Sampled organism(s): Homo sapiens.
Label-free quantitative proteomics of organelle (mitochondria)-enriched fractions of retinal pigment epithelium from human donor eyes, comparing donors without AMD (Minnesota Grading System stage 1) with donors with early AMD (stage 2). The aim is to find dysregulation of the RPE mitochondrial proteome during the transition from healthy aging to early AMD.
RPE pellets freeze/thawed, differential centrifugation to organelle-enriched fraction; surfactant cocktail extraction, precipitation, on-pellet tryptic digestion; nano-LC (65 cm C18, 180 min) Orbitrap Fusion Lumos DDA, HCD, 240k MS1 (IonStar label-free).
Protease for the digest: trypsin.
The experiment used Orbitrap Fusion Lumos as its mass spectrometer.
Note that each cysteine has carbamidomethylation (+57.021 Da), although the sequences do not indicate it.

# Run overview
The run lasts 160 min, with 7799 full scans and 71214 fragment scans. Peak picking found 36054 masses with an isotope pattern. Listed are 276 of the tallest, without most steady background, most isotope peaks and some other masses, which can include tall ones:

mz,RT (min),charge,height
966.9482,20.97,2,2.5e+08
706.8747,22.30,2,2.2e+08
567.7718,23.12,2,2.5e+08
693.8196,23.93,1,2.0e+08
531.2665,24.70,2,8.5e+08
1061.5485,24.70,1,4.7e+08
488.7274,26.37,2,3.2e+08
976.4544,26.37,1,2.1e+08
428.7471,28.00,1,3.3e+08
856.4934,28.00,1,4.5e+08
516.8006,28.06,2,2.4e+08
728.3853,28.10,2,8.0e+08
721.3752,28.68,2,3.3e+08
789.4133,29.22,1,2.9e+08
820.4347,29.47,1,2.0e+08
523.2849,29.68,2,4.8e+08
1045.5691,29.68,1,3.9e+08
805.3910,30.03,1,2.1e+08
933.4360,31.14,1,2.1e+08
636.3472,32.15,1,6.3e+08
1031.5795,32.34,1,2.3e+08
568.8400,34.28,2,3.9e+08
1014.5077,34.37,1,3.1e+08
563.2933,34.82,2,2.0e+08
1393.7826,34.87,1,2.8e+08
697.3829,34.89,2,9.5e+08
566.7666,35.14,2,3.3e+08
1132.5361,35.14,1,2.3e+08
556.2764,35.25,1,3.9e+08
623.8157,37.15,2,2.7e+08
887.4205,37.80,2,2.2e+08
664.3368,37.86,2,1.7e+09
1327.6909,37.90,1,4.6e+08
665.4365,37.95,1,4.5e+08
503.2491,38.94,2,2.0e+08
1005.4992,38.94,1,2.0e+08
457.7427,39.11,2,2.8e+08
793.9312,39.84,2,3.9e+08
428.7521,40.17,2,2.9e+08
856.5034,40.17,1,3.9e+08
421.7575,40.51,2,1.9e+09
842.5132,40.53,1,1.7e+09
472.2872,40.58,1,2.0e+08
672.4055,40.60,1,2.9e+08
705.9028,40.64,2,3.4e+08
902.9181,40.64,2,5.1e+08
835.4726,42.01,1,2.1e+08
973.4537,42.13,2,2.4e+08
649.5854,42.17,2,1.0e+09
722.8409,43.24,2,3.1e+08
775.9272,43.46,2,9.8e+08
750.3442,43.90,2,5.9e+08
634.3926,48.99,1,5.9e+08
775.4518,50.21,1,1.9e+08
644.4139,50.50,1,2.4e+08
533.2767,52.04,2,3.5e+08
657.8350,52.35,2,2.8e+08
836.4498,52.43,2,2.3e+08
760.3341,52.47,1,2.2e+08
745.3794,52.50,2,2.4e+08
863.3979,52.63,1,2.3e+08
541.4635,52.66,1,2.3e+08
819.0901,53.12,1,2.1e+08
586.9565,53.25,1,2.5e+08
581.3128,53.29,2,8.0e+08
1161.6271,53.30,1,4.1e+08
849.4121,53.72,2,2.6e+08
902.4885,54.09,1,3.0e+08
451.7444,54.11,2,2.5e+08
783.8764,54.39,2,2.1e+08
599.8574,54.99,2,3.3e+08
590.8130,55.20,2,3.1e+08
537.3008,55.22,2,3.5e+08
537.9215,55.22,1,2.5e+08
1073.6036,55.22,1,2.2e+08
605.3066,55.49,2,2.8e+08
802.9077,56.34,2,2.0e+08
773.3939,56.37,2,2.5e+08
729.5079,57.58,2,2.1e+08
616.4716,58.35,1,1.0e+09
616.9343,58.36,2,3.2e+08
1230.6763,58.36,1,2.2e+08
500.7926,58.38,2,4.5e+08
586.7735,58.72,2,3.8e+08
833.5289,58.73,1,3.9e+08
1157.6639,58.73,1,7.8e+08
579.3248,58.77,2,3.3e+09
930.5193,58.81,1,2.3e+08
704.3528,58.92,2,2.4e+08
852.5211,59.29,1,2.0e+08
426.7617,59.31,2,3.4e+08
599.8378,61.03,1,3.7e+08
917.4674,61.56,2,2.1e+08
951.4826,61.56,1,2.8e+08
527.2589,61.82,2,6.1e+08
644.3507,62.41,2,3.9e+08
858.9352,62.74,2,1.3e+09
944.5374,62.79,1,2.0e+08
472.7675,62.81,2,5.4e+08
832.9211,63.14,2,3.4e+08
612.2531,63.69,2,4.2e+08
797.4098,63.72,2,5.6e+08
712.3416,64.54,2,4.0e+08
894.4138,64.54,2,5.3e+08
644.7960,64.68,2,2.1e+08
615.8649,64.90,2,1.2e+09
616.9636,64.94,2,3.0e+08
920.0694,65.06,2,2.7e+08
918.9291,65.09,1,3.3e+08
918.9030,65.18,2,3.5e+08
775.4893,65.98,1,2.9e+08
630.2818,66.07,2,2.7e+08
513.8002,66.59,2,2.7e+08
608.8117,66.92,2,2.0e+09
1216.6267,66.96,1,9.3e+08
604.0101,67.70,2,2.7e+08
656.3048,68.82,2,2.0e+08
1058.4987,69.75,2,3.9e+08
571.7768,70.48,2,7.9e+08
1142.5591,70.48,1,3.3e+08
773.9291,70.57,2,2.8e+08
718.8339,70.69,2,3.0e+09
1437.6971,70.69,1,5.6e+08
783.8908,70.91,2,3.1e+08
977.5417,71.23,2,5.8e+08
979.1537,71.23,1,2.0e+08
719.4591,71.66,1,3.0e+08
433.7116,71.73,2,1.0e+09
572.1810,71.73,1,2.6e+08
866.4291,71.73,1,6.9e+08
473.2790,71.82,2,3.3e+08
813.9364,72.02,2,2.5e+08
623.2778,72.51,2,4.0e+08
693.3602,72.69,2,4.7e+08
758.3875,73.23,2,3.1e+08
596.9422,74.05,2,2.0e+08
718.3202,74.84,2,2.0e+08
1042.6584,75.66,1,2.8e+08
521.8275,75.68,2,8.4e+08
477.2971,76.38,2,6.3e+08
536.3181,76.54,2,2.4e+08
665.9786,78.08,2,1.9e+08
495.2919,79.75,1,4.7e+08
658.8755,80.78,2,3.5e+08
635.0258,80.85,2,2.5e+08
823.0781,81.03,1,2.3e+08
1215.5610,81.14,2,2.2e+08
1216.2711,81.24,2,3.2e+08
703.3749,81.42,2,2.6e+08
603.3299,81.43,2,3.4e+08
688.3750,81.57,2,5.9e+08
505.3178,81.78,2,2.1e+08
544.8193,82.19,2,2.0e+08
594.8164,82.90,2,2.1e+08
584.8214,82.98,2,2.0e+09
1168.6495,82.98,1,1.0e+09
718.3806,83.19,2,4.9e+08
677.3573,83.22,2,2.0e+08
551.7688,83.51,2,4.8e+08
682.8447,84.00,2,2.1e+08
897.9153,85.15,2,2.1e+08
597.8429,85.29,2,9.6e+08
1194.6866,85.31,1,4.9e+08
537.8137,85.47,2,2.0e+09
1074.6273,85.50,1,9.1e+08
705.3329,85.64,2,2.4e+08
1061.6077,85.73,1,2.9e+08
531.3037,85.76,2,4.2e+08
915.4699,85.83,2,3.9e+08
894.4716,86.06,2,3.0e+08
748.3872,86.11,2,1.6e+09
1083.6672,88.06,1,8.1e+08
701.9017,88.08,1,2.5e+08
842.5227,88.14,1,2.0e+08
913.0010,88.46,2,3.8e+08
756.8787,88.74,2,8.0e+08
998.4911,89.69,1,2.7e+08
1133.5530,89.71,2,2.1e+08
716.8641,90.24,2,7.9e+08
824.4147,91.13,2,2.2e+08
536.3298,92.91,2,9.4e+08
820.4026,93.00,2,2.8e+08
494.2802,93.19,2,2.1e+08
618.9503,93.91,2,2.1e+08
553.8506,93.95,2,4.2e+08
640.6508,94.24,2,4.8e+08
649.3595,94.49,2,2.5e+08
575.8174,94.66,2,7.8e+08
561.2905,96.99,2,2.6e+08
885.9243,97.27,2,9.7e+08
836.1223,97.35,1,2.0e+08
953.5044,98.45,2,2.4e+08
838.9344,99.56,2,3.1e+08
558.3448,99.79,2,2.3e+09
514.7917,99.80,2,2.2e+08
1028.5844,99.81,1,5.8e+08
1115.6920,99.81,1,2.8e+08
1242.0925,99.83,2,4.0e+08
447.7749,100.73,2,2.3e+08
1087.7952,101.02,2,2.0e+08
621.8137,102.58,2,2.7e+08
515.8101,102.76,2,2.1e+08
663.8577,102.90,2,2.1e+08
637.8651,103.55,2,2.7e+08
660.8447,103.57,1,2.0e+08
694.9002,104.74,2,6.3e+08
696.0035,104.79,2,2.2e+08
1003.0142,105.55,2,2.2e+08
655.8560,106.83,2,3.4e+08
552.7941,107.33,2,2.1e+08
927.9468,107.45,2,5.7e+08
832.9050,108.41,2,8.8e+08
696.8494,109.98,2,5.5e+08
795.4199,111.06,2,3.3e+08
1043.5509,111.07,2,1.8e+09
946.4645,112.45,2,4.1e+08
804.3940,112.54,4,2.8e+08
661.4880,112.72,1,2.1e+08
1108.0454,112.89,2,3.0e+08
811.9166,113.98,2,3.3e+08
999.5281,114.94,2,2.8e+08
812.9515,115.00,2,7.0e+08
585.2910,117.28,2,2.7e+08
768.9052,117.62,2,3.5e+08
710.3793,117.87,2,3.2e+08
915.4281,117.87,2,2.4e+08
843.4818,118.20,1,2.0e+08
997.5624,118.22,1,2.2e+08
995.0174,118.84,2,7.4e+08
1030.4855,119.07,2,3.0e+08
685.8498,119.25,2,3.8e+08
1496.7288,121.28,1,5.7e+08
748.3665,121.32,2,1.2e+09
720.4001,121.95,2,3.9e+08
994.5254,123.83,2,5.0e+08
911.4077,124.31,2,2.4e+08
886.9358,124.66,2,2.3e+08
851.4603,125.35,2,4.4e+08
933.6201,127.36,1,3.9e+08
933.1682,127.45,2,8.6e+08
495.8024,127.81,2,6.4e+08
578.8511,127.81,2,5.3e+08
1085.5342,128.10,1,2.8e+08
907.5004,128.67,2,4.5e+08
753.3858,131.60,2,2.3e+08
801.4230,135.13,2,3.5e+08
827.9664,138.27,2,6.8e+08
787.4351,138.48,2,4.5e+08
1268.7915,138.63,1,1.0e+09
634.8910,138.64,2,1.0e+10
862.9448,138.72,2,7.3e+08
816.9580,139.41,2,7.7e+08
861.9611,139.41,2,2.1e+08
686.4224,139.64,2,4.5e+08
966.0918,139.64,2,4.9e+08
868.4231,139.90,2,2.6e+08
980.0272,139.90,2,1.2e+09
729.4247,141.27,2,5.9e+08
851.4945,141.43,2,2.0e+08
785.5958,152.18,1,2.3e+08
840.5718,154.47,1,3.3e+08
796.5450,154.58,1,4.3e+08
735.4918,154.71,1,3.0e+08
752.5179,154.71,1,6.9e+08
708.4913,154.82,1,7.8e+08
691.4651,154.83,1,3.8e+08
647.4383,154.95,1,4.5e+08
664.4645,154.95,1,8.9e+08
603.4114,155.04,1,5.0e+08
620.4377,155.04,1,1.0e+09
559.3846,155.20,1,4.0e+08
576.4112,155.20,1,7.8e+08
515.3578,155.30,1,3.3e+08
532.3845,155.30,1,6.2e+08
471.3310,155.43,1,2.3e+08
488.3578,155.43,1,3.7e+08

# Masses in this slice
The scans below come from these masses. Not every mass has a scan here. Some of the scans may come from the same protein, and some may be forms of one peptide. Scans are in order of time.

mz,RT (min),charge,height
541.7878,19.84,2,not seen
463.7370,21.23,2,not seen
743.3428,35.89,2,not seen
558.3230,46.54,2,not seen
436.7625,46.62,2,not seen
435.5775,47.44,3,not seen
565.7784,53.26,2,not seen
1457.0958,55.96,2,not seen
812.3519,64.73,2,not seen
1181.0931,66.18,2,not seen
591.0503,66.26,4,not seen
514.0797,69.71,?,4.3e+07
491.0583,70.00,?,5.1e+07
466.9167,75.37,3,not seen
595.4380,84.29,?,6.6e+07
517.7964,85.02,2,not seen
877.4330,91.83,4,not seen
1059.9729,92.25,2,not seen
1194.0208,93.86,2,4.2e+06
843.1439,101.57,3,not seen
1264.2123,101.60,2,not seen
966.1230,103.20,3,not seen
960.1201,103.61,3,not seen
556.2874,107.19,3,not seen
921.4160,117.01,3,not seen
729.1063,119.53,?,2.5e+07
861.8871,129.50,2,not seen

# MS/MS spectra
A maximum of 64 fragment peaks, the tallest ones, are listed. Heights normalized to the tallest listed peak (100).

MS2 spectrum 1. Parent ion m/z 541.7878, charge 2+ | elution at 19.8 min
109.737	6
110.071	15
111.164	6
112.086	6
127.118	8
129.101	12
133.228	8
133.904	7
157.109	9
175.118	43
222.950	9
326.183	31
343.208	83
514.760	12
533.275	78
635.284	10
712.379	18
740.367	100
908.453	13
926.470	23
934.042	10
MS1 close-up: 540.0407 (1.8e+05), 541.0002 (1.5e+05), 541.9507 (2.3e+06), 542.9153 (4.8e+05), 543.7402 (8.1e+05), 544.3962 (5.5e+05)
Assigned peaks: 175.118 y1 +R | 343.208 y3 +PA | 926.470 y10 | 740.367 b8 | 908.453 b10 +PA | 157.109 y1-H2O | 326.183 y3-NH3 | 533.275 precursor-NH3 2+ | 112.086 immonium R-NH3
Proposed peptide: RGAAASPEPAR 0.90
Protein: Matrix-remodeling-associated protein 7 (MXRA7, P84157)

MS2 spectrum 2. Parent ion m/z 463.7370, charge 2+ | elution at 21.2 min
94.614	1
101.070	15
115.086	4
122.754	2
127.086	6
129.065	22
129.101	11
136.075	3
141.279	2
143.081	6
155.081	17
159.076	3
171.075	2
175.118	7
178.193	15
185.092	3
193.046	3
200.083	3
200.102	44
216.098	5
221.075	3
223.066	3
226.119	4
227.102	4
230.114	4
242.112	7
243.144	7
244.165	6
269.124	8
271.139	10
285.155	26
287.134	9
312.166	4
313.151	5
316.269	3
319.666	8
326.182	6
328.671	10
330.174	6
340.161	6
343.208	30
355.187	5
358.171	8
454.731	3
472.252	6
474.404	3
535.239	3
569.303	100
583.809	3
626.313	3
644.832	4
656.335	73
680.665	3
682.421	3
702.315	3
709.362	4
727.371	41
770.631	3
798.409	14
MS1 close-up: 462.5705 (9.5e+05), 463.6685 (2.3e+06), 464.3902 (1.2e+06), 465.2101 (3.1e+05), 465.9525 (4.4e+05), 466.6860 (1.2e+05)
Assigned peaks: 175.118 y1 +R | 343.208 y3 +PA | 472.252 y4 +E | 569.303 y5 +P | 285.155 y5 2+ | 656.335 y6 +S | 328.671 y6 2+ | 727.371 y7 +A | 798.409 y8 +A | 129.065 b2 +GA | 200.102 b3 +A | 271.139 b4 +A | 358.171 b5 +S | 326.182 y3-NH3 | 319.666 y6-H2O 2+ | 709.362 y7-H2O | 355.187 y7-H2O 2+ | 340.161 b5-H2O | 101.070 a2 | 243.144 a4 | 330.174 a5 | 454.731 precursor-H2O 2+ | 115.086 internal-AA-CO | 143.081 internal-AA | 159.076 internal-AS | 185.092 internal-SP | 227.102 internal-PE | 230.114 internal-AAS
Proposed peptide: GAAASPEPAR 0.99
Protein: Matrix-remodeling-associated protein 7 (MXRA7, P84157)

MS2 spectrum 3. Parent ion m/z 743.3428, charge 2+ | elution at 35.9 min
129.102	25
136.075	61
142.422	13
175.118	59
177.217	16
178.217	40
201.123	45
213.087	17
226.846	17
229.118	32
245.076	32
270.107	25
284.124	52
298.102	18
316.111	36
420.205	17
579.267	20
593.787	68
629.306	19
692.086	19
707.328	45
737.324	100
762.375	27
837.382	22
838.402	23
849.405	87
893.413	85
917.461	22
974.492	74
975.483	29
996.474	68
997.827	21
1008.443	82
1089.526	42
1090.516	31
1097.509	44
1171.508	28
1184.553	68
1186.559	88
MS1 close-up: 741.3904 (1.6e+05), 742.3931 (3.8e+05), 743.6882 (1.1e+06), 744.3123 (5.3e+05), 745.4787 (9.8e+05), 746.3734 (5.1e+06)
Assigned peaks: 175.118 y1 +R | 762.375 y7 | 849.405 y8 +S | 996.474 y9 +F | 1184.553 y11 +ST | 284.124 b3-H2O
Proposed peptide: DSVSTFSGQSESVR 0.90
Protein: GATOR2 complex protein WDR24 (WDR24, Q96S15)
Probable co-eluting peptide: EDAYDGVTSENMR/2 at m/z 743.81, with 245.076 b2 | 316.111 b3 | 420.205 y3 | 737.324 y6 | 893.413 y8 | 1008.443 y9 | 1171.508 y10

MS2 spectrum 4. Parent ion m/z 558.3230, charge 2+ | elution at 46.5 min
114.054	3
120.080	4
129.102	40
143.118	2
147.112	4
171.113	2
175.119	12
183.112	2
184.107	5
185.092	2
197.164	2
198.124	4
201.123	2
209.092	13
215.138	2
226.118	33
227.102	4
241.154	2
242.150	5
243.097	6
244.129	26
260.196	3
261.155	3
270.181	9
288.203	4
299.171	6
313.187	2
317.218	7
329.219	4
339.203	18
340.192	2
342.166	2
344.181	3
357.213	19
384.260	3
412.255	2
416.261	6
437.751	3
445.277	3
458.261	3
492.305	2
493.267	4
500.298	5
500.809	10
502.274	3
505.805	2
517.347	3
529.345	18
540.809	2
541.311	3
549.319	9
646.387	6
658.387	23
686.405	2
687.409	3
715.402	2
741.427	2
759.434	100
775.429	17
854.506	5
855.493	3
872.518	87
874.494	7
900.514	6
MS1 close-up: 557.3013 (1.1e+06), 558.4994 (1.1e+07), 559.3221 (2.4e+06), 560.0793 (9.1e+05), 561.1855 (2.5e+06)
Assigned peaks: 175.119 y1 +R | 288.203 y2 +L | 416.261 y3 +Q | 529.345 y4 +L | 658.387 y5 +E | 759.434 y6 +T | 872.518 y7 +L | 500.809 y8 2+ +K | 244.129 b2 +DK | 357.213 b3 +L | 458.261 b4 +T | 741.427 y6-H2O | 854.506 y7-H2O | 855.493 y7-NH3 | 226.118 b2-H2O | 227.102 b2-NH3 | 339.203 b3-H2O | 329.219 a3 | 549.319 precursor-H2O 2+ | 215.138 internal-LT | 242.150 internal-LQ | 344.181 internal-LTE
Proposed peptide: DKLTELQLR 0.99
Protein: Transmembrane emp24 domain-containing protein 4 (TMED4, Q7Z7H5)

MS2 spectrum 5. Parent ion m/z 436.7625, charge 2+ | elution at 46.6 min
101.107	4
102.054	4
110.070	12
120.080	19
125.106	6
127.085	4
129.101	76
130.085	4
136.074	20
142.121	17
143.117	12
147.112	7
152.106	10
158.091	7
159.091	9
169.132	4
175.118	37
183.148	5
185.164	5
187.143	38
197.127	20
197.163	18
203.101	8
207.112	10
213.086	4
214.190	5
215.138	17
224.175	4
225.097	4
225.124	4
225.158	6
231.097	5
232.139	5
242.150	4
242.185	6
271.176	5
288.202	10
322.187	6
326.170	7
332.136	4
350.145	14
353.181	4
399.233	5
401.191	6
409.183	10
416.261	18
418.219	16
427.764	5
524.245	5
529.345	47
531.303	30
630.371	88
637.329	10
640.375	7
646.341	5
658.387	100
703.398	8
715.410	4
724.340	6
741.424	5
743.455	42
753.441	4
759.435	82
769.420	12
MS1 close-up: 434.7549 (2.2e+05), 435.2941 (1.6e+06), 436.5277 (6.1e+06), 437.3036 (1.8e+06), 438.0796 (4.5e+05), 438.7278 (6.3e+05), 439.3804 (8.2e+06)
Compared with scan 4, this peptide measures about 243.12 Da lighter. Recurring here: scan 4's y1, y2, y3, y4, y5 and y6. Shifted by that mass: that scan's b4 to 215.138 (b2 here).
Assigned peaks: 175.118 y1 +R | 288.202 y2 +L | 416.261 y3 +Q | 529.345 y4 +L | 658.387 y5 +E | 759.435 y6 +T | 215.138 b2 +LT | 158.091 y1-NH3 | 271.176 y2-NH3 | 399.233 y3-NH3 | 640.375 y5-H2O | 741.424 y6-H2O | 197.127 b2-H2O | 326.170 b3-H2O | 187.143 a2 | 203.101 internal-TE-CO | 213.086 internal-TE-H2O | 231.097 internal-TE | 242.150 internal-LQ | 102.054 immonium E
Proposed peptide: LTELQLR 0.99
Protein: Transmembrane emp24 domain-containing protein 4 (TMED4, Q7Z7H5) (or a close relative)
Probable co-eluting peptide: KIVLWGR/2 at m/z 436.28, with 232.139 y2 | 242.185 b2 | 418.219 y3 | 531.303 y4 | 630.371 y5 | 743.455 y6

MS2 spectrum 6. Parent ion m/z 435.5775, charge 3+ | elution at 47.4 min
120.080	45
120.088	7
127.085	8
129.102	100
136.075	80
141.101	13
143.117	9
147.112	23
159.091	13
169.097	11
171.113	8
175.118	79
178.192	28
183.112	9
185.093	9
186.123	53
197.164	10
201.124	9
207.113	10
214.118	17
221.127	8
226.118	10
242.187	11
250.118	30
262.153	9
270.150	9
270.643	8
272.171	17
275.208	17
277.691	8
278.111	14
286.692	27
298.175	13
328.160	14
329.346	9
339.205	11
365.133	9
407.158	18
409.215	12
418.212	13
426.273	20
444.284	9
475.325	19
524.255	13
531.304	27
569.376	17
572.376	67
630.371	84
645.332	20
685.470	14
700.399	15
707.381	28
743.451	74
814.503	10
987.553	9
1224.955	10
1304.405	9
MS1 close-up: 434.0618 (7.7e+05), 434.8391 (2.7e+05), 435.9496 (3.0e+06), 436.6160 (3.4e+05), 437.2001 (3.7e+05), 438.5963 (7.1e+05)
Assigned peaks: 147.112 y1 +K | 275.208 y2 +K | 475.325 y4 +SL | 572.376 y5 +P | 286.692 y5 2+ | 814.503 y7 +EI | 214.118 b2 +NV | 328.160 b3 +N | 129.102 y1-H2O | 186.123 a2 | 298.175 internal-IPS | 407.158 internal-NYE | 426.273 internal-PSLK | 136.075 immonium Y
Proposed peptide: NVNYEIPSLKK 0.99
Protein: CDK5 regulatory subunit-associated protein 3 (CDK5RAP3, Q96JB5)

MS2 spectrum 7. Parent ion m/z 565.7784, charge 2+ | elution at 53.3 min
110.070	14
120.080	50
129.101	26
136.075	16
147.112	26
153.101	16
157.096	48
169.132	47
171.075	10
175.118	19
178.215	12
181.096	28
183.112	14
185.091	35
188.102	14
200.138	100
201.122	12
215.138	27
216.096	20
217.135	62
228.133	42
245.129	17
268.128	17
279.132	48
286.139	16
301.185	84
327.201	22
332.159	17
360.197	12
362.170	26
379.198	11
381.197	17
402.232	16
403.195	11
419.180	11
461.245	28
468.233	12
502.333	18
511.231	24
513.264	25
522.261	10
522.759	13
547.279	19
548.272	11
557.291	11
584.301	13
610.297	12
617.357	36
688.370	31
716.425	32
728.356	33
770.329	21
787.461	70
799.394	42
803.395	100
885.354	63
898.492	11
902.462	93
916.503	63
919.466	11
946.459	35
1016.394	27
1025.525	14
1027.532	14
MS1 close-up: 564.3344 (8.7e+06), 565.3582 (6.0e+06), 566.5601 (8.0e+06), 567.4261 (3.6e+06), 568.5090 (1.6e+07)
Assigned peaks: 147.112 y1 +K | 301.185 y3 +PG | 402.232 y4 +T | 728.356 y6 +YY | 799.394 y7 +A | 946.459 y8 +F | 522.261 y9 2+ +P | 185.091 b2 +SP | 332.159 b3 +F | 403.195 b4 +A | 129.101 y1-H2O | 547.279 y5-H2O | 548.272 y5-NH3 | 157.096 a2 | 362.170 internal-YTP | 120.080 immonium F | 136.075 immonium Y | 522.759 y9 2+ iso1
Proposed peptide: SPFAYYTPGK 0.99
Protein: 17-beta-hydroxysteroid dehydrogenase type 2 (HSD17B2, P37059)
Probable co-eluting peptide: NLVDNITGQR/2 at m/z 565.30, with 175.118 y1 | 228.133 b2 | 327.201 b3 | 360.197 y3 | 461.245 y4 | 688.370 y6 | 803.395 y7 | 902.462 y8

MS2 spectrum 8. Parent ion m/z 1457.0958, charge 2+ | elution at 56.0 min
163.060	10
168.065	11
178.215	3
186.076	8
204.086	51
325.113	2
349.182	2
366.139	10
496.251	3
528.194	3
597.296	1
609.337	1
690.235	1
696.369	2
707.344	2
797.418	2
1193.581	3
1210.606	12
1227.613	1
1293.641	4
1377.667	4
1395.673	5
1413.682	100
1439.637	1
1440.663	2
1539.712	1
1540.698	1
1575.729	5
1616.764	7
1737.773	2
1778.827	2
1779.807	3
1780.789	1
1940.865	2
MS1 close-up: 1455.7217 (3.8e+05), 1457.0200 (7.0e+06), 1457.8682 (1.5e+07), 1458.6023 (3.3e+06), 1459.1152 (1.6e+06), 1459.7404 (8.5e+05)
Assigned peaks: -
Proposed peptide: no reliable match

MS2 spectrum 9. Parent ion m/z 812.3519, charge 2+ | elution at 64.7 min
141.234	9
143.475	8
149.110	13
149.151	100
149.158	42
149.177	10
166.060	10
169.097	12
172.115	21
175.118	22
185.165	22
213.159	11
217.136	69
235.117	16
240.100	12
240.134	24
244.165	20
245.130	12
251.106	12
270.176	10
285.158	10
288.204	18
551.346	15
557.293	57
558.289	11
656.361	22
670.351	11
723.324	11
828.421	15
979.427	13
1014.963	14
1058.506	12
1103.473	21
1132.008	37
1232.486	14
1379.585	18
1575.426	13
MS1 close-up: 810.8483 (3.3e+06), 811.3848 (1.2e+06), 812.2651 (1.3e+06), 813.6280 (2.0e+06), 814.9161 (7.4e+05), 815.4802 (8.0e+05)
Assigned peaks: 244.165 y2 +PK | 557.293 y5 +PSE | 656.361 y6 +V | 828.421 y8 +GD | 1103.473 y10 +DC | 1232.486 y11 +E | 1379.585 y12 +F | 245.130 b2 +MI | 217.136 a2
Proposed peptide: MIFEDCGDVPSEPK 0.99
Protein: Sodium/potassium-transporting ATPase subunit beta-1 (ATP1B1, P05026)

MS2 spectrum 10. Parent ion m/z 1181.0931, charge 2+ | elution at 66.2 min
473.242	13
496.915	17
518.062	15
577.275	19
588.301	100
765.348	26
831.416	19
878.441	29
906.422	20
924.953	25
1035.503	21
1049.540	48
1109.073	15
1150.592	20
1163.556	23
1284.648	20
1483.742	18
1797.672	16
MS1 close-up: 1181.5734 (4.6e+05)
Assigned peaks: 588.301 y5 | 1049.540 y9 | 1483.742 y13 | 924.953 y16 2+ +HDI | 765.348 b7 | 878.441 b8 +I | 473.242 y4-H2O
Proposed peptide: NLDAVHDITVAYPHNIPQSEK 0.90
Protein: Lysocardiolipin acyltransferase 1 (LCLAT1, Q6UWP7)

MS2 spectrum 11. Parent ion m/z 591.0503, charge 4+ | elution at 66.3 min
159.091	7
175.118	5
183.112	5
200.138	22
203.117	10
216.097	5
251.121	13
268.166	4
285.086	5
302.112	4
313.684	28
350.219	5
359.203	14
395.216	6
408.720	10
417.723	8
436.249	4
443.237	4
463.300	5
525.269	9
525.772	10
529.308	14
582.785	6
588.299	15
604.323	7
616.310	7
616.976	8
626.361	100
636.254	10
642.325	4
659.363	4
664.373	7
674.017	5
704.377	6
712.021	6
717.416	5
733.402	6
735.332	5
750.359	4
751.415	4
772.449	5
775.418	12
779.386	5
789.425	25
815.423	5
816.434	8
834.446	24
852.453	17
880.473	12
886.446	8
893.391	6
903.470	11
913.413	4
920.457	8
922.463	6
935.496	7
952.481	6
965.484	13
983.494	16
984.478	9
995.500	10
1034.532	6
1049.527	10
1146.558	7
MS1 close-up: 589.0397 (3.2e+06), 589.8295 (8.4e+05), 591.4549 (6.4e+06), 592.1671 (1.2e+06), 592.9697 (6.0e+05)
Assigned peaks: 588.299 y5 | 815.423 y7 +NI | 952.481 y8 +H | 1049.527 y9 +P | 525.269 y9 2+ | 642.325 y11 2+ +AY | 616.976 y16 3+ | 712.021 y19 3+ +DAV | 965.484 y17-H2O 2+ | 200.138 a2 | 525.772 y9 2+ iso1
Proposed peptide: NLDAVHDITVAYPHNIPQSEK 0.90
Protein: Lysocardiolipin acyltransferase 1 (LCLAT1, Q6UWP7)
Probable co-eluting peptide: HIVLSGGSTMYPGLPSR/3 at m/z 591.31, with 175.118 y1 | 350.219 b3 | 359.203 y3 | 463.300 b4 | 529.308 y5 | 626.361 y6 | 664.373 b7 | 789.425 y7 | 852.453 b9 | 920.457 y8 | 983.494 b10 | 1146.558 b11

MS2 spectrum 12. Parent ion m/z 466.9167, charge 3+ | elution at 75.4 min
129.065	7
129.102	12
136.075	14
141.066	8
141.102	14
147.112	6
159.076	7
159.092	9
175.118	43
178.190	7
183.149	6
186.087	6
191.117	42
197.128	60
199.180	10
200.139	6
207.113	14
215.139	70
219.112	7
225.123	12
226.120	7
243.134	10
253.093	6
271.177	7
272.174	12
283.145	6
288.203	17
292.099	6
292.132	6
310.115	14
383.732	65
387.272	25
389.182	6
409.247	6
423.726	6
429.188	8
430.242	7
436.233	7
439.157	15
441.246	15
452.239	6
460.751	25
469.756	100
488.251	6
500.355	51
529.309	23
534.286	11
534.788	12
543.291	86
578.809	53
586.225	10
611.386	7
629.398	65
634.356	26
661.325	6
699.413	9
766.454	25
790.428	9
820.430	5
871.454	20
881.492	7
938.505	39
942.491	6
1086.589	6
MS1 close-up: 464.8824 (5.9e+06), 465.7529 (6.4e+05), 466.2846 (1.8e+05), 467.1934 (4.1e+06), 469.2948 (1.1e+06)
Assigned peaks: 175.118 y1 +R | 288.203 y2 +I | 387.272 y3 +V | 500.355 y4 +L | 629.398 y5 +E | 766.454 y6 +H | 383.732 y6 2+ | 881.492 y7 +D | 441.246 y7 2+ | 938.505 y8 +G | 469.756 y8 2+ | 543.291 y9 2+ +F | 578.809 y10 2+ +A | 243.134 b2 +EL | 271.177 y2-NH3 | 611.386 y5-H2O | 460.751 y8-H2O 2+ | 534.286 y9-H2O 2+ | 225.123 b2-H2O | 215.139 a2 | 191.117 internal-AF-CO | 219.112 internal-AF | 253.093 internal-DH | 310.115 internal-GDH | 439.157 internal-GDHE | 534.788 y9-H2O 2+ iso1
Proposed peptide: ELAFGDHELVIR 0.99
Protein: Sodium/hydrogen exchanger 6 (SLC9A6, Q92581)

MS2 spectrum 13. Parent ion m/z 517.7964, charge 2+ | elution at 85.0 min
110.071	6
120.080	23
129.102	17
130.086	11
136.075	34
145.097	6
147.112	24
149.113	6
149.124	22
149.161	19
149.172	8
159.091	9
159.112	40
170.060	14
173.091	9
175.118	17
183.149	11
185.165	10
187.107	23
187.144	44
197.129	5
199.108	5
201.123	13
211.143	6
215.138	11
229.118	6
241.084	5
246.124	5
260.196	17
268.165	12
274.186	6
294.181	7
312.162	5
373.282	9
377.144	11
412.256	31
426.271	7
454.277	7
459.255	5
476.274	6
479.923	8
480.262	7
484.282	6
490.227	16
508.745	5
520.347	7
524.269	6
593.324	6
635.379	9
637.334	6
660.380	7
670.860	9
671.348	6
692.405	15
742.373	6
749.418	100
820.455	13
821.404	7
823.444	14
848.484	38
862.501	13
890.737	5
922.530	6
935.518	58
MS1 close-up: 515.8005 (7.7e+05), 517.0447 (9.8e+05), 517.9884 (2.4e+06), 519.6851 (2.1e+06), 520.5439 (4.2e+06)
Assigned peaks: 147.112 y1 +K | 260.196 y2 +I | 373.282 y3 +I | 520.347 y4 +F | 635.379 y5 +D | 749.418 y6 +N | 848.484 y7 +V | 935.518 y8 +S | 187.107 b2 +VS | 129.102 y1-H2O | 130.086 y1-NH3 | 459.255 y8-H2O 2+ | 268.165 b3-H2O | 159.112 a2 | 377.144 internal-NDF | 490.227 internal-NDFI | 120.080 immonium F
Proposed peptide: VSVNDFIIK 0.99
Protein: Pyruvate dehydrogenase protein X component, mitochondrial (PDHX, O00330)

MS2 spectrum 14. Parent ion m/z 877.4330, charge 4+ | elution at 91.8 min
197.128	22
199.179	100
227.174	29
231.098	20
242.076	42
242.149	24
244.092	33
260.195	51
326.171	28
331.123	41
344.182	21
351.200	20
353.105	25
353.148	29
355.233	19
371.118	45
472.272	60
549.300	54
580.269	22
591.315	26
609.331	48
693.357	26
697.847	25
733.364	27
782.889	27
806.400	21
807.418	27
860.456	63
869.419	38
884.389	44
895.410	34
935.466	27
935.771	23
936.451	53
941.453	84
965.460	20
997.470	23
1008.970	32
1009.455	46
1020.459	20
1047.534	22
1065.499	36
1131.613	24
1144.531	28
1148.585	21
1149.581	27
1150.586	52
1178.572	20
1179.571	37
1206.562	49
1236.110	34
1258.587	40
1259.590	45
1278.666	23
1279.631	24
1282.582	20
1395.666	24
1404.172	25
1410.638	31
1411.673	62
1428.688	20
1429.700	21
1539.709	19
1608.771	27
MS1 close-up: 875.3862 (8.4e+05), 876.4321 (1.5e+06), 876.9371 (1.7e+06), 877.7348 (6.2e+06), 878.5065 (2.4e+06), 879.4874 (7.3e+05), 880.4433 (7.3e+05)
Assigned peaks: 260.195 y2 +IK | 472.272 y4 +PD | 609.331 y5 +H | 884.389 y7 +CD | 997.470 y8 +I | 1144.531 y9 +F | 1258.587 y10 +N | 1428.688 y12 +AV | 1008.970 y17 2+ | 1065.499 y18 2+ +I | 1411.673 y25 2+ | 941.453 y25 3+ | 227.174 b2 +LL | 355.233 b3 +Q | 936.451 b10 | 1150.586 b12 +TL | 591.315 y5-H2O | 1539.709 y13-H2O | 1020.459 b11-NH3 | 199.179 a2 | 326.171 internal-PDI | 331.123 internal-QDS | 580.269 internal-PD[Dehydrated]GTLN | 1259.590 y10 iso1 | 1429.700 y12 iso1
Proposed peptide: LLQDSGAPD[Dehydrated]GTLNIIHGQHEAVNFICDHPDIK 0.20 / LLQDSGAPDGT[Dehydrated]LNIIHGQHEAVNFICDHPDIK 0.10 / LLQD[Dehydrated]SGAPDGTLNIIHGQHEAVNFICDHPDIK 0.05 / anything else 0.65
Protein: Methylmalonate-semialdehyde/malonate-semialdehyde dehydrogenase [acylating], mitochondrial (ALDH6A1, Q02252), if the peptide is right

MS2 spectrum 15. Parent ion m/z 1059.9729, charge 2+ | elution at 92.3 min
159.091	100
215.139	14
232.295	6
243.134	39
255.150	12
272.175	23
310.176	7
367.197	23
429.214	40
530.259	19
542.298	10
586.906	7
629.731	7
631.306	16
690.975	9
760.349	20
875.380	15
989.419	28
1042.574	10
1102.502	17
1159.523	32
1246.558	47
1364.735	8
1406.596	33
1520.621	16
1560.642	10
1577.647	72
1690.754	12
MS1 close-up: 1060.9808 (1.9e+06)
Assigned peaks: 310.176 y2 +YK | 367.197 y3 +G | 530.259 y4 +Y | 631.306 y5 +T | 760.349 y6 +E | 875.380 y7 +D | 989.419 y8 +N | 1102.502 y9 +L | 1159.523 y10 +G | 1246.558 y11 +S | 1406.596 y12 +C | 1520.621 y13 +N | 1577.647 y14 +G | 243.134 b2 +LE | 429.214 b3 +W | 542.298 b4 +L | 215.139 a2 | 159.091 immonium W
Proposed peptide: LEWLGNCSGLNDETYGYK 0.99
Protein: Sodium/potassium-transporting ATPase subunit beta-1 (ATP1B1, P05026)

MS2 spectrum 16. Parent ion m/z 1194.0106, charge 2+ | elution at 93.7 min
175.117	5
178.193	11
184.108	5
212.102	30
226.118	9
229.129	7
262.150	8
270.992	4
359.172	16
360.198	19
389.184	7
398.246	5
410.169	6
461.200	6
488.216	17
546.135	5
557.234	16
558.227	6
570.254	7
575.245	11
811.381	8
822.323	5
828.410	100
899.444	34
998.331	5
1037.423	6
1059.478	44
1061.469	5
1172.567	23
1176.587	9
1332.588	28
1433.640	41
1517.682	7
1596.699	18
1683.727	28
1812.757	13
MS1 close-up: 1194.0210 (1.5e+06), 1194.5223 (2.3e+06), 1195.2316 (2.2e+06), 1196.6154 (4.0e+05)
Assigned peaks: 175.117 y1 +R | 360.198 y3 +GQ | 828.410 y7 | 899.444 y8 +A | 1059.478 y9 +C | 1172.567 y10 +L | 1332.588 y11 +C | 1433.640 y12 +T | 1596.699 y13 +Y | 1683.727 y14 +S | 1812.757 y15 +E | 575.245 b5 | 811.381 y7-NH3 | 410.169 b4-H2O | 557.234 b5-H2O | 1037.423 b9-H2O | 184.108 internal-PN-CO | 212.102 internal-PN | 226.118 internal-APG | 359.172 internal-PNF | 488.216 internal-PNFE
Proposed peptide: ESPNFESYTCLCAPGWQGQR 0.99
Protein: Neurogenic locus notch homolog protein 2 (NOTCH2, Q04721)

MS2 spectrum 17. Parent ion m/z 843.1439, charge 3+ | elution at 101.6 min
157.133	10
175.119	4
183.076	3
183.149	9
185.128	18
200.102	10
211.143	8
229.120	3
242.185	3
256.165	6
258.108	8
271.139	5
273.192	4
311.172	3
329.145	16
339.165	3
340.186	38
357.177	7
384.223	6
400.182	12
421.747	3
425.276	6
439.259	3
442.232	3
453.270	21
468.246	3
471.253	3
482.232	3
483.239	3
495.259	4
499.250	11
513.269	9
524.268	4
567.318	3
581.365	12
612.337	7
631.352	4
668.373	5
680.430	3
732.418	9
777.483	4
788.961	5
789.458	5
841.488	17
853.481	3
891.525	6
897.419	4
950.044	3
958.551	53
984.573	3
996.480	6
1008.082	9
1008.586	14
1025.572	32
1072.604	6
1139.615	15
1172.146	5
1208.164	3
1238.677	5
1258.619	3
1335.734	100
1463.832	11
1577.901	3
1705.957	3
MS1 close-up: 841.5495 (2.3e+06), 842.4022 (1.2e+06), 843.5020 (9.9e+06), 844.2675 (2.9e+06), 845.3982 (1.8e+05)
Assigned peaks: 175.119 y1 +R | 631.352 y5 | 841.488 y7 +PL | 1025.572 y9 +PS | 1139.615 y10 +N | 1238.677 y11 +V | 1335.734 y12 +P | 668.373 y12 2+ | 1463.832 y13 +K | 732.418 y13 2+ | 788.961 y14 2+ +I | 1705.957 y15 +E | 853.481 y15 2+ | 958.551 y17 2+ +PI | 1008.082 y18 2+ +V | 1072.604 y19 2+ +E | 1172.146 y21 2+ +AQ | 185.128 b2 +IA | 256.165 b3 +A | 384.223 b4 +Q | 513.269 b5 +E | 612.337 b6 +V | 950.044 y17-NH3 2+ | 495.259 b5-H2O | 157.133 a2 | 183.149 internal-PI-CO | 200.102 internal-AQ | 211.143 internal-PI | 242.185 internal-IK | 258.108 internal-QE | 271.139 internal-AAQ | 311.172 internal-PVN | 329.145 internal-AQE | 339.165 internal-QEV-H2O | 340.186 internal-PIE | 357.177 internal-QEV | 400.182 internal-AAQE | 453.270 internal-PIEI | 581.365 internal-PIEIK | 789.458 y14 2+ iso1 | 1008.586 y18 2+ iso1
Proposed peptide: IAAQEVPIEIKPVNPSPLSQLQR 0.99
Protein: Acyl-coenzyme A thioesterase 8 (ACOT8, O14734)

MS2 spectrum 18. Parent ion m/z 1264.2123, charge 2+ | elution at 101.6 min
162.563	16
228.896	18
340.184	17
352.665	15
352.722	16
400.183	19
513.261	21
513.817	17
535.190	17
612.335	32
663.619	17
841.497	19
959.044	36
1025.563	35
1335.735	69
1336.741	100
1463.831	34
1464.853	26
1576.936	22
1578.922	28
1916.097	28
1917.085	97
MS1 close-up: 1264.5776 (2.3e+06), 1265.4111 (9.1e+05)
The same neutral mass as scan 17, at another charge and at about the same time. Shared peaks include that scan's b5, b6, y7, y9, y12 and y13.
Assigned peaks: 841.497 y7 | 1025.563 y9 +PS | 1335.735 y12 +PVN | 1463.831 y13 +K | 1576.936 y14 +I | 1916.097 y17 +PIE | 513.261 b5 | 612.335 b6 +V | 340.184 internal-PIE | 400.183 internal-AAQE | 1336.741 y12 iso1
Proposed peptide: IAAQEVPIEIKPVNPSPLSQLQR 0.90
Protein: Acyl-coenzyme A thioesterase 8 (ACOT8, O14734)

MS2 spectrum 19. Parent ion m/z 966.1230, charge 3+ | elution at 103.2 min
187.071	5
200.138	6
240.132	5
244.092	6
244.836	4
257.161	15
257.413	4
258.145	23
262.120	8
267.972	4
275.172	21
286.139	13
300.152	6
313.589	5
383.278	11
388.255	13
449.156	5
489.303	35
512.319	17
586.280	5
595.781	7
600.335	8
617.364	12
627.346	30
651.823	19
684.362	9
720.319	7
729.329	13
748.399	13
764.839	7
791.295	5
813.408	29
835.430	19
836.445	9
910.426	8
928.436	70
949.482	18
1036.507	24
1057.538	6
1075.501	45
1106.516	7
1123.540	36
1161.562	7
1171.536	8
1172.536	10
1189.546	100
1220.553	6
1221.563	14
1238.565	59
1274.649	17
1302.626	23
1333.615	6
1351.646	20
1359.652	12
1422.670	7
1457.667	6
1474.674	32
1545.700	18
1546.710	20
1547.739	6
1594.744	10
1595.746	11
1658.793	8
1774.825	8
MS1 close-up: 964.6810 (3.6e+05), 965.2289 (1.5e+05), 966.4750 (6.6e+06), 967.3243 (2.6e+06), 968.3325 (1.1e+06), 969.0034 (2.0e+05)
Assigned peaks: 275.172 y2 +QK | 388.255 y3 +I | 489.303 y4 +T | 617.364 y5 +Q | 748.399 y6 +M | 835.430 y7 +S | 949.482 y8 +N | 1036.507 y9 +S | 1123.540 y10 +S | 1238.565 y11 +D | 1351.646 y12 +L | 1422.670 y13 +A | 1594.744 y15 +GD | 383.278 b3 +RLL | 512.319 b4 +E | 627.346 b5 +D | 684.362 b6 +G | 813.408 b7 +E | 928.436 b8 +D | 1075.501 b9 +F | 1189.546 b10 +N | 1302.626 b11 +L | 651.823 b11 2+ | 1359.652 b12 +G | 1474.674 b13 +D | 1545.700 b14 +A | 1658.793 b15 +L | 257.161 y2-H2O | 258.145 y2-NH3 | 600.335 y5-NH3 | 1106.516 y10-NH3 | 1220.553 y11-H2O | 910.426 b8-H2O | 1171.536 b10-H2O | 1172.536 b10-NH3 | 586.280 b10-H2O 2+ | 1457.667 b13-NH3 | 729.329 b13-NH3 2+ | 764.839 b14-NH3 2+ | 187.071 internal-GE | 244.092 internal-GDA | 262.120 internal-FN | 286.139 internal-LGD | 300.152 internal-DAL | 1546.710 b14 iso1 | 1595.746 y15 iso1
Proposed peptide: RLLEDGEDFNLGDALDSSNSMQTIQK 0.99
Protein: Keratin, type I cytoskeletal 18 (KRT18, P05783) (or a close relative)

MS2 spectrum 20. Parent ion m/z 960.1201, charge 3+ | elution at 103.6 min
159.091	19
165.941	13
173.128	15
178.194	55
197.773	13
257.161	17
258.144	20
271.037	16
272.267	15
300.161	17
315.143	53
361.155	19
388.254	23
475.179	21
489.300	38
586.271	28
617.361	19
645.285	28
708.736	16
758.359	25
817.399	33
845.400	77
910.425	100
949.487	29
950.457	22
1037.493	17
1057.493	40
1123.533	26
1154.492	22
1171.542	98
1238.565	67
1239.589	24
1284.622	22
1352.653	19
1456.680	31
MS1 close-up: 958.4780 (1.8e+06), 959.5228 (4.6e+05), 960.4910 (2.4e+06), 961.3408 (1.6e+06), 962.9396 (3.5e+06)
Assigned peaks: 388.254 y3 +IQK | 489.300 y4 +T | 617.361 y5 +Q | 949.487 y8 +NSM | 1123.533 y10 +SS | 1238.565 y11 +D | 910.425 b8 | 1057.493 b9 +F | 1171.542 b10 +N | 586.271 b10 2+ | 1284.622 b11 +L | 1456.680 b13 +GD | 257.161 y2-H2O | 258.144 y2-NH3 | 845.400 y16-H2O 2+ | 361.155 internal-MQT
Proposed peptide: RLLED[Dehydrated]GEDFNLGDALDSSNSMQTIQK 0.15 / RLLEDGED[Dehydrated]FNLGDALDSSNSMQTIQK 0.15 / anything else 0.70
Protein: Keratin, type I cytoskeletal 18 (KRT18, P05783) (or a close relative), if the peptide is right

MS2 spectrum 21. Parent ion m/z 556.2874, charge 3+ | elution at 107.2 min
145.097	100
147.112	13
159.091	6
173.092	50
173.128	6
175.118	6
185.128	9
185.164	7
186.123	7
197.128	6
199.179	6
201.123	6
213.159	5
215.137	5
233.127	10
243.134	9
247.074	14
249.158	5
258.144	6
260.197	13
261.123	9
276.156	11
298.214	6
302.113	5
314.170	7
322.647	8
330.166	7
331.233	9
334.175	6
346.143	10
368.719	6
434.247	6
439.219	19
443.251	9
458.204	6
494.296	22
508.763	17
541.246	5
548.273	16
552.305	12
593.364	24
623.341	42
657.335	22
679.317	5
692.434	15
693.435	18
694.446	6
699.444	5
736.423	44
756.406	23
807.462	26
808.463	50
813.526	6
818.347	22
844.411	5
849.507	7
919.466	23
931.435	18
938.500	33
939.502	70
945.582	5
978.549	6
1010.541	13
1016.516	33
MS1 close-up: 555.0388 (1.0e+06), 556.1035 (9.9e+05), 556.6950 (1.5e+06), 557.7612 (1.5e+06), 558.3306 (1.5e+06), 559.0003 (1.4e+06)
Assigned peaks: 147.112 y1 +K | 276.156 y2 +E | 439.219 y3 +Y | 552.305 y4 +L | 623.341 y5 +A | 736.423 y6 +I | 368.719 y6 2+ | 849.507 y7 +I | 978.549 y8 +E | 818.347 b6 | 931.435 b7 +I | 258.144 y2-H2O | 298.214 internal-IIA | 159.091 immonium W
Proposed peptide: MKDWQEIIALYEK 0.99
Protein: CDK5 regulatory subunit-associated protein 3 (CDK5RAP3, Q96JB5)

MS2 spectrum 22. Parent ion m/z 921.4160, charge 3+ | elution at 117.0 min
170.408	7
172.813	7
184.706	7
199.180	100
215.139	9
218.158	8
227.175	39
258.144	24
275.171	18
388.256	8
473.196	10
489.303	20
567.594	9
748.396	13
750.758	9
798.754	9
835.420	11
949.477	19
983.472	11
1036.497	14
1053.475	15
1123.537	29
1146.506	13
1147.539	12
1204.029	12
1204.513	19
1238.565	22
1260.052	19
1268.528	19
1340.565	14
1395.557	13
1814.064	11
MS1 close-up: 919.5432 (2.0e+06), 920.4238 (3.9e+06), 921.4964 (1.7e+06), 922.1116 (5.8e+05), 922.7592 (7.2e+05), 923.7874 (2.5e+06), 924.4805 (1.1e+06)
Relative to scan 19, the neutral mass is about 134.12 Da lighter. Shared peaks include scan 19's y2, y3, y4, y6, y8, y9, y10 and y11. Moved by the same mass: that scan's b13 to 1340.565 (b12 here).
Assigned peaks: 275.171 y2 +QK | 388.256 y3 +I | 489.303 y4 +T | 748.396 y6 +MQ | 949.477 y8 +NS | 1036.497 y9 +S | 1123.537 y10 +S | 1238.565 y11 +D | 1053.475 y19 2+ | 1146.506 y21 2+ +GE | 1204.029 y22 2+ +D | 1268.528 y23 2+ +E | 227.175 b2 +LL | 1340.565 b12 | 258.144 y2-NH3 | 199.180 a2 | 215.139 internal-TI
Proposed peptide: LLEDGEDFNLGDALDSSNSMQTIQK with a sodium ion in place of a proton (+21.982 Da); the site is not settled 0.90
Protein: Keratin, type I cytoskeletal 18 (KRT18, P05783) (or a close relative)

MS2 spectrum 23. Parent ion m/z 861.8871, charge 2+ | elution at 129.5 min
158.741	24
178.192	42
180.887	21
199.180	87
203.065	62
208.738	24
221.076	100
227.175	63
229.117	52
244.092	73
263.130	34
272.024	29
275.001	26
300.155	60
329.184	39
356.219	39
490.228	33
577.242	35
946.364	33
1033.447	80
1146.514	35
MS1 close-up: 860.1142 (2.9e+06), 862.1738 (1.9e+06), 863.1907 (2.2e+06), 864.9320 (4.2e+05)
Assigned peaks: 221.076 y2 +DS | 577.242 y6 | 227.175 b2 +LL | 356.219 b3 +E | 1033.447 b9 | 1146.514 b10 +L | 203.065 y2-H2O | 199.180 a2 | 229.117 internal-LD | 244.092 internal-GDA | 300.155 internal-DAL | 490.228 internal-DFNL
Proposed peptide: LLEDGEDFNLGDALDS 0.90
Protein: Keratin, type I cytoskeletal 18 (KRT18, P05783) (or a close relative)

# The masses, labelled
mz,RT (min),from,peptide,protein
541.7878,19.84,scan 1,RGAAASPEPAR,MXRA7
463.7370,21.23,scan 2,GAAASPEPAR,MXRA7
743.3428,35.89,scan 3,DSVSTFSGQSESVR,WDR24
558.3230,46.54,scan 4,DKLTELQLR,TMED4
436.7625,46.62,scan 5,LTELQLR,TMED4 (or a close relative)
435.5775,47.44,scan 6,NVNYEIPSLKK,CDK5RAP3
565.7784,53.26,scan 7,SPFAYYTPGK,HSD17B2
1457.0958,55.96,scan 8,no label,-
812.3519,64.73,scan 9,MIFEDCGDVPSEPK,ATP1B1
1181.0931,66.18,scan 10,NLDAVHDITVAYPHNIPQSEK,LCLAT1
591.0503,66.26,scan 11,NLDAVHDITVAYPHNIPQSEK,LCLAT1
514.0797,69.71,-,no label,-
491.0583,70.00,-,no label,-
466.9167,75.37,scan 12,ELAFGDHELVIR,SLC9A6
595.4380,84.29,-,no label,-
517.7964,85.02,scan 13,VSVNDFIIK,PDHX
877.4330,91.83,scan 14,LLQDSGAPD[Dehydrated]GTLNIIHGQHEAVNFICDHPDIK (only a guess),"ALDH6A1, if the peptide is right"
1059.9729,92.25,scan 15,LEWLGNCSGLNDETYGYK,ATP1B1
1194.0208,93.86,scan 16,ESPNFESYTCLCAPGWQGQR,NOTCH2
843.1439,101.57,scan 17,IAAQEVPIEIKPVNPSPLSQLQR,ACOT8
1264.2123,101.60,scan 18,IAAQEVPIEIKPVNPSPLSQLQR,ACOT8
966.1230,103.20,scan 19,RLLEDGEDFNLGDALDSSNSMQTIQK,KRT18 (or a close relative)
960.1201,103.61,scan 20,RLLED[Dehydrated]GEDFNLGDALDSSNSMQTIQK (only a guess),"KRT18 (or a close relative), if the peptide is right"
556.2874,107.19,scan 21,MKDWQEIIALYEK,CDK5RAP3
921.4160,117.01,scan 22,LLEDGEDFNLGDALDSSNSMQTIQK with a sodium ion in place of a proton (+21.982 Da) (unlocalised),KRT18 (or a close relative)
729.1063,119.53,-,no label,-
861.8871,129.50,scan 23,LLEDGEDFNLGDALDS,KRT18 (or a close relative)

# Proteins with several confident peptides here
- Scans 1 and 2: 2 peptides of Matrix-remodeling-associated protein 7 (MXRA7, P84157). These scans cover residues 29-39 of its 204 residues.
- Scans 4 and 5: 2 peptides of Transmembrane emp24 domain-containing protein 4 (TMED4, Q7Z7H5). These scans cover residues 151-159 of its 227 residues. 1 of the peptides could also come from a close relative.
- Scans 6 and 21: 2 peptides of CDK5 regulatory subunit-associated protein 3 (CDK5RAP3, Q96JB5). These scans cover residues 94-106 and 121-131 of its 506 residues.
- Scans 9 and 15: 2 peptides of Sodium/potassium-transporting ATPase subunit beta-1 (ATP1B1, P05026). These scans cover residues 121-134 and 153-170 of its 303 residues.
- Scans 19, 22 and 23: 3 peptides of Keratin, type I cytoskeletal 18 (KRT18, P05783). These scans cover residues 382-407 of its 430 residues. Scan 20 may belong here too.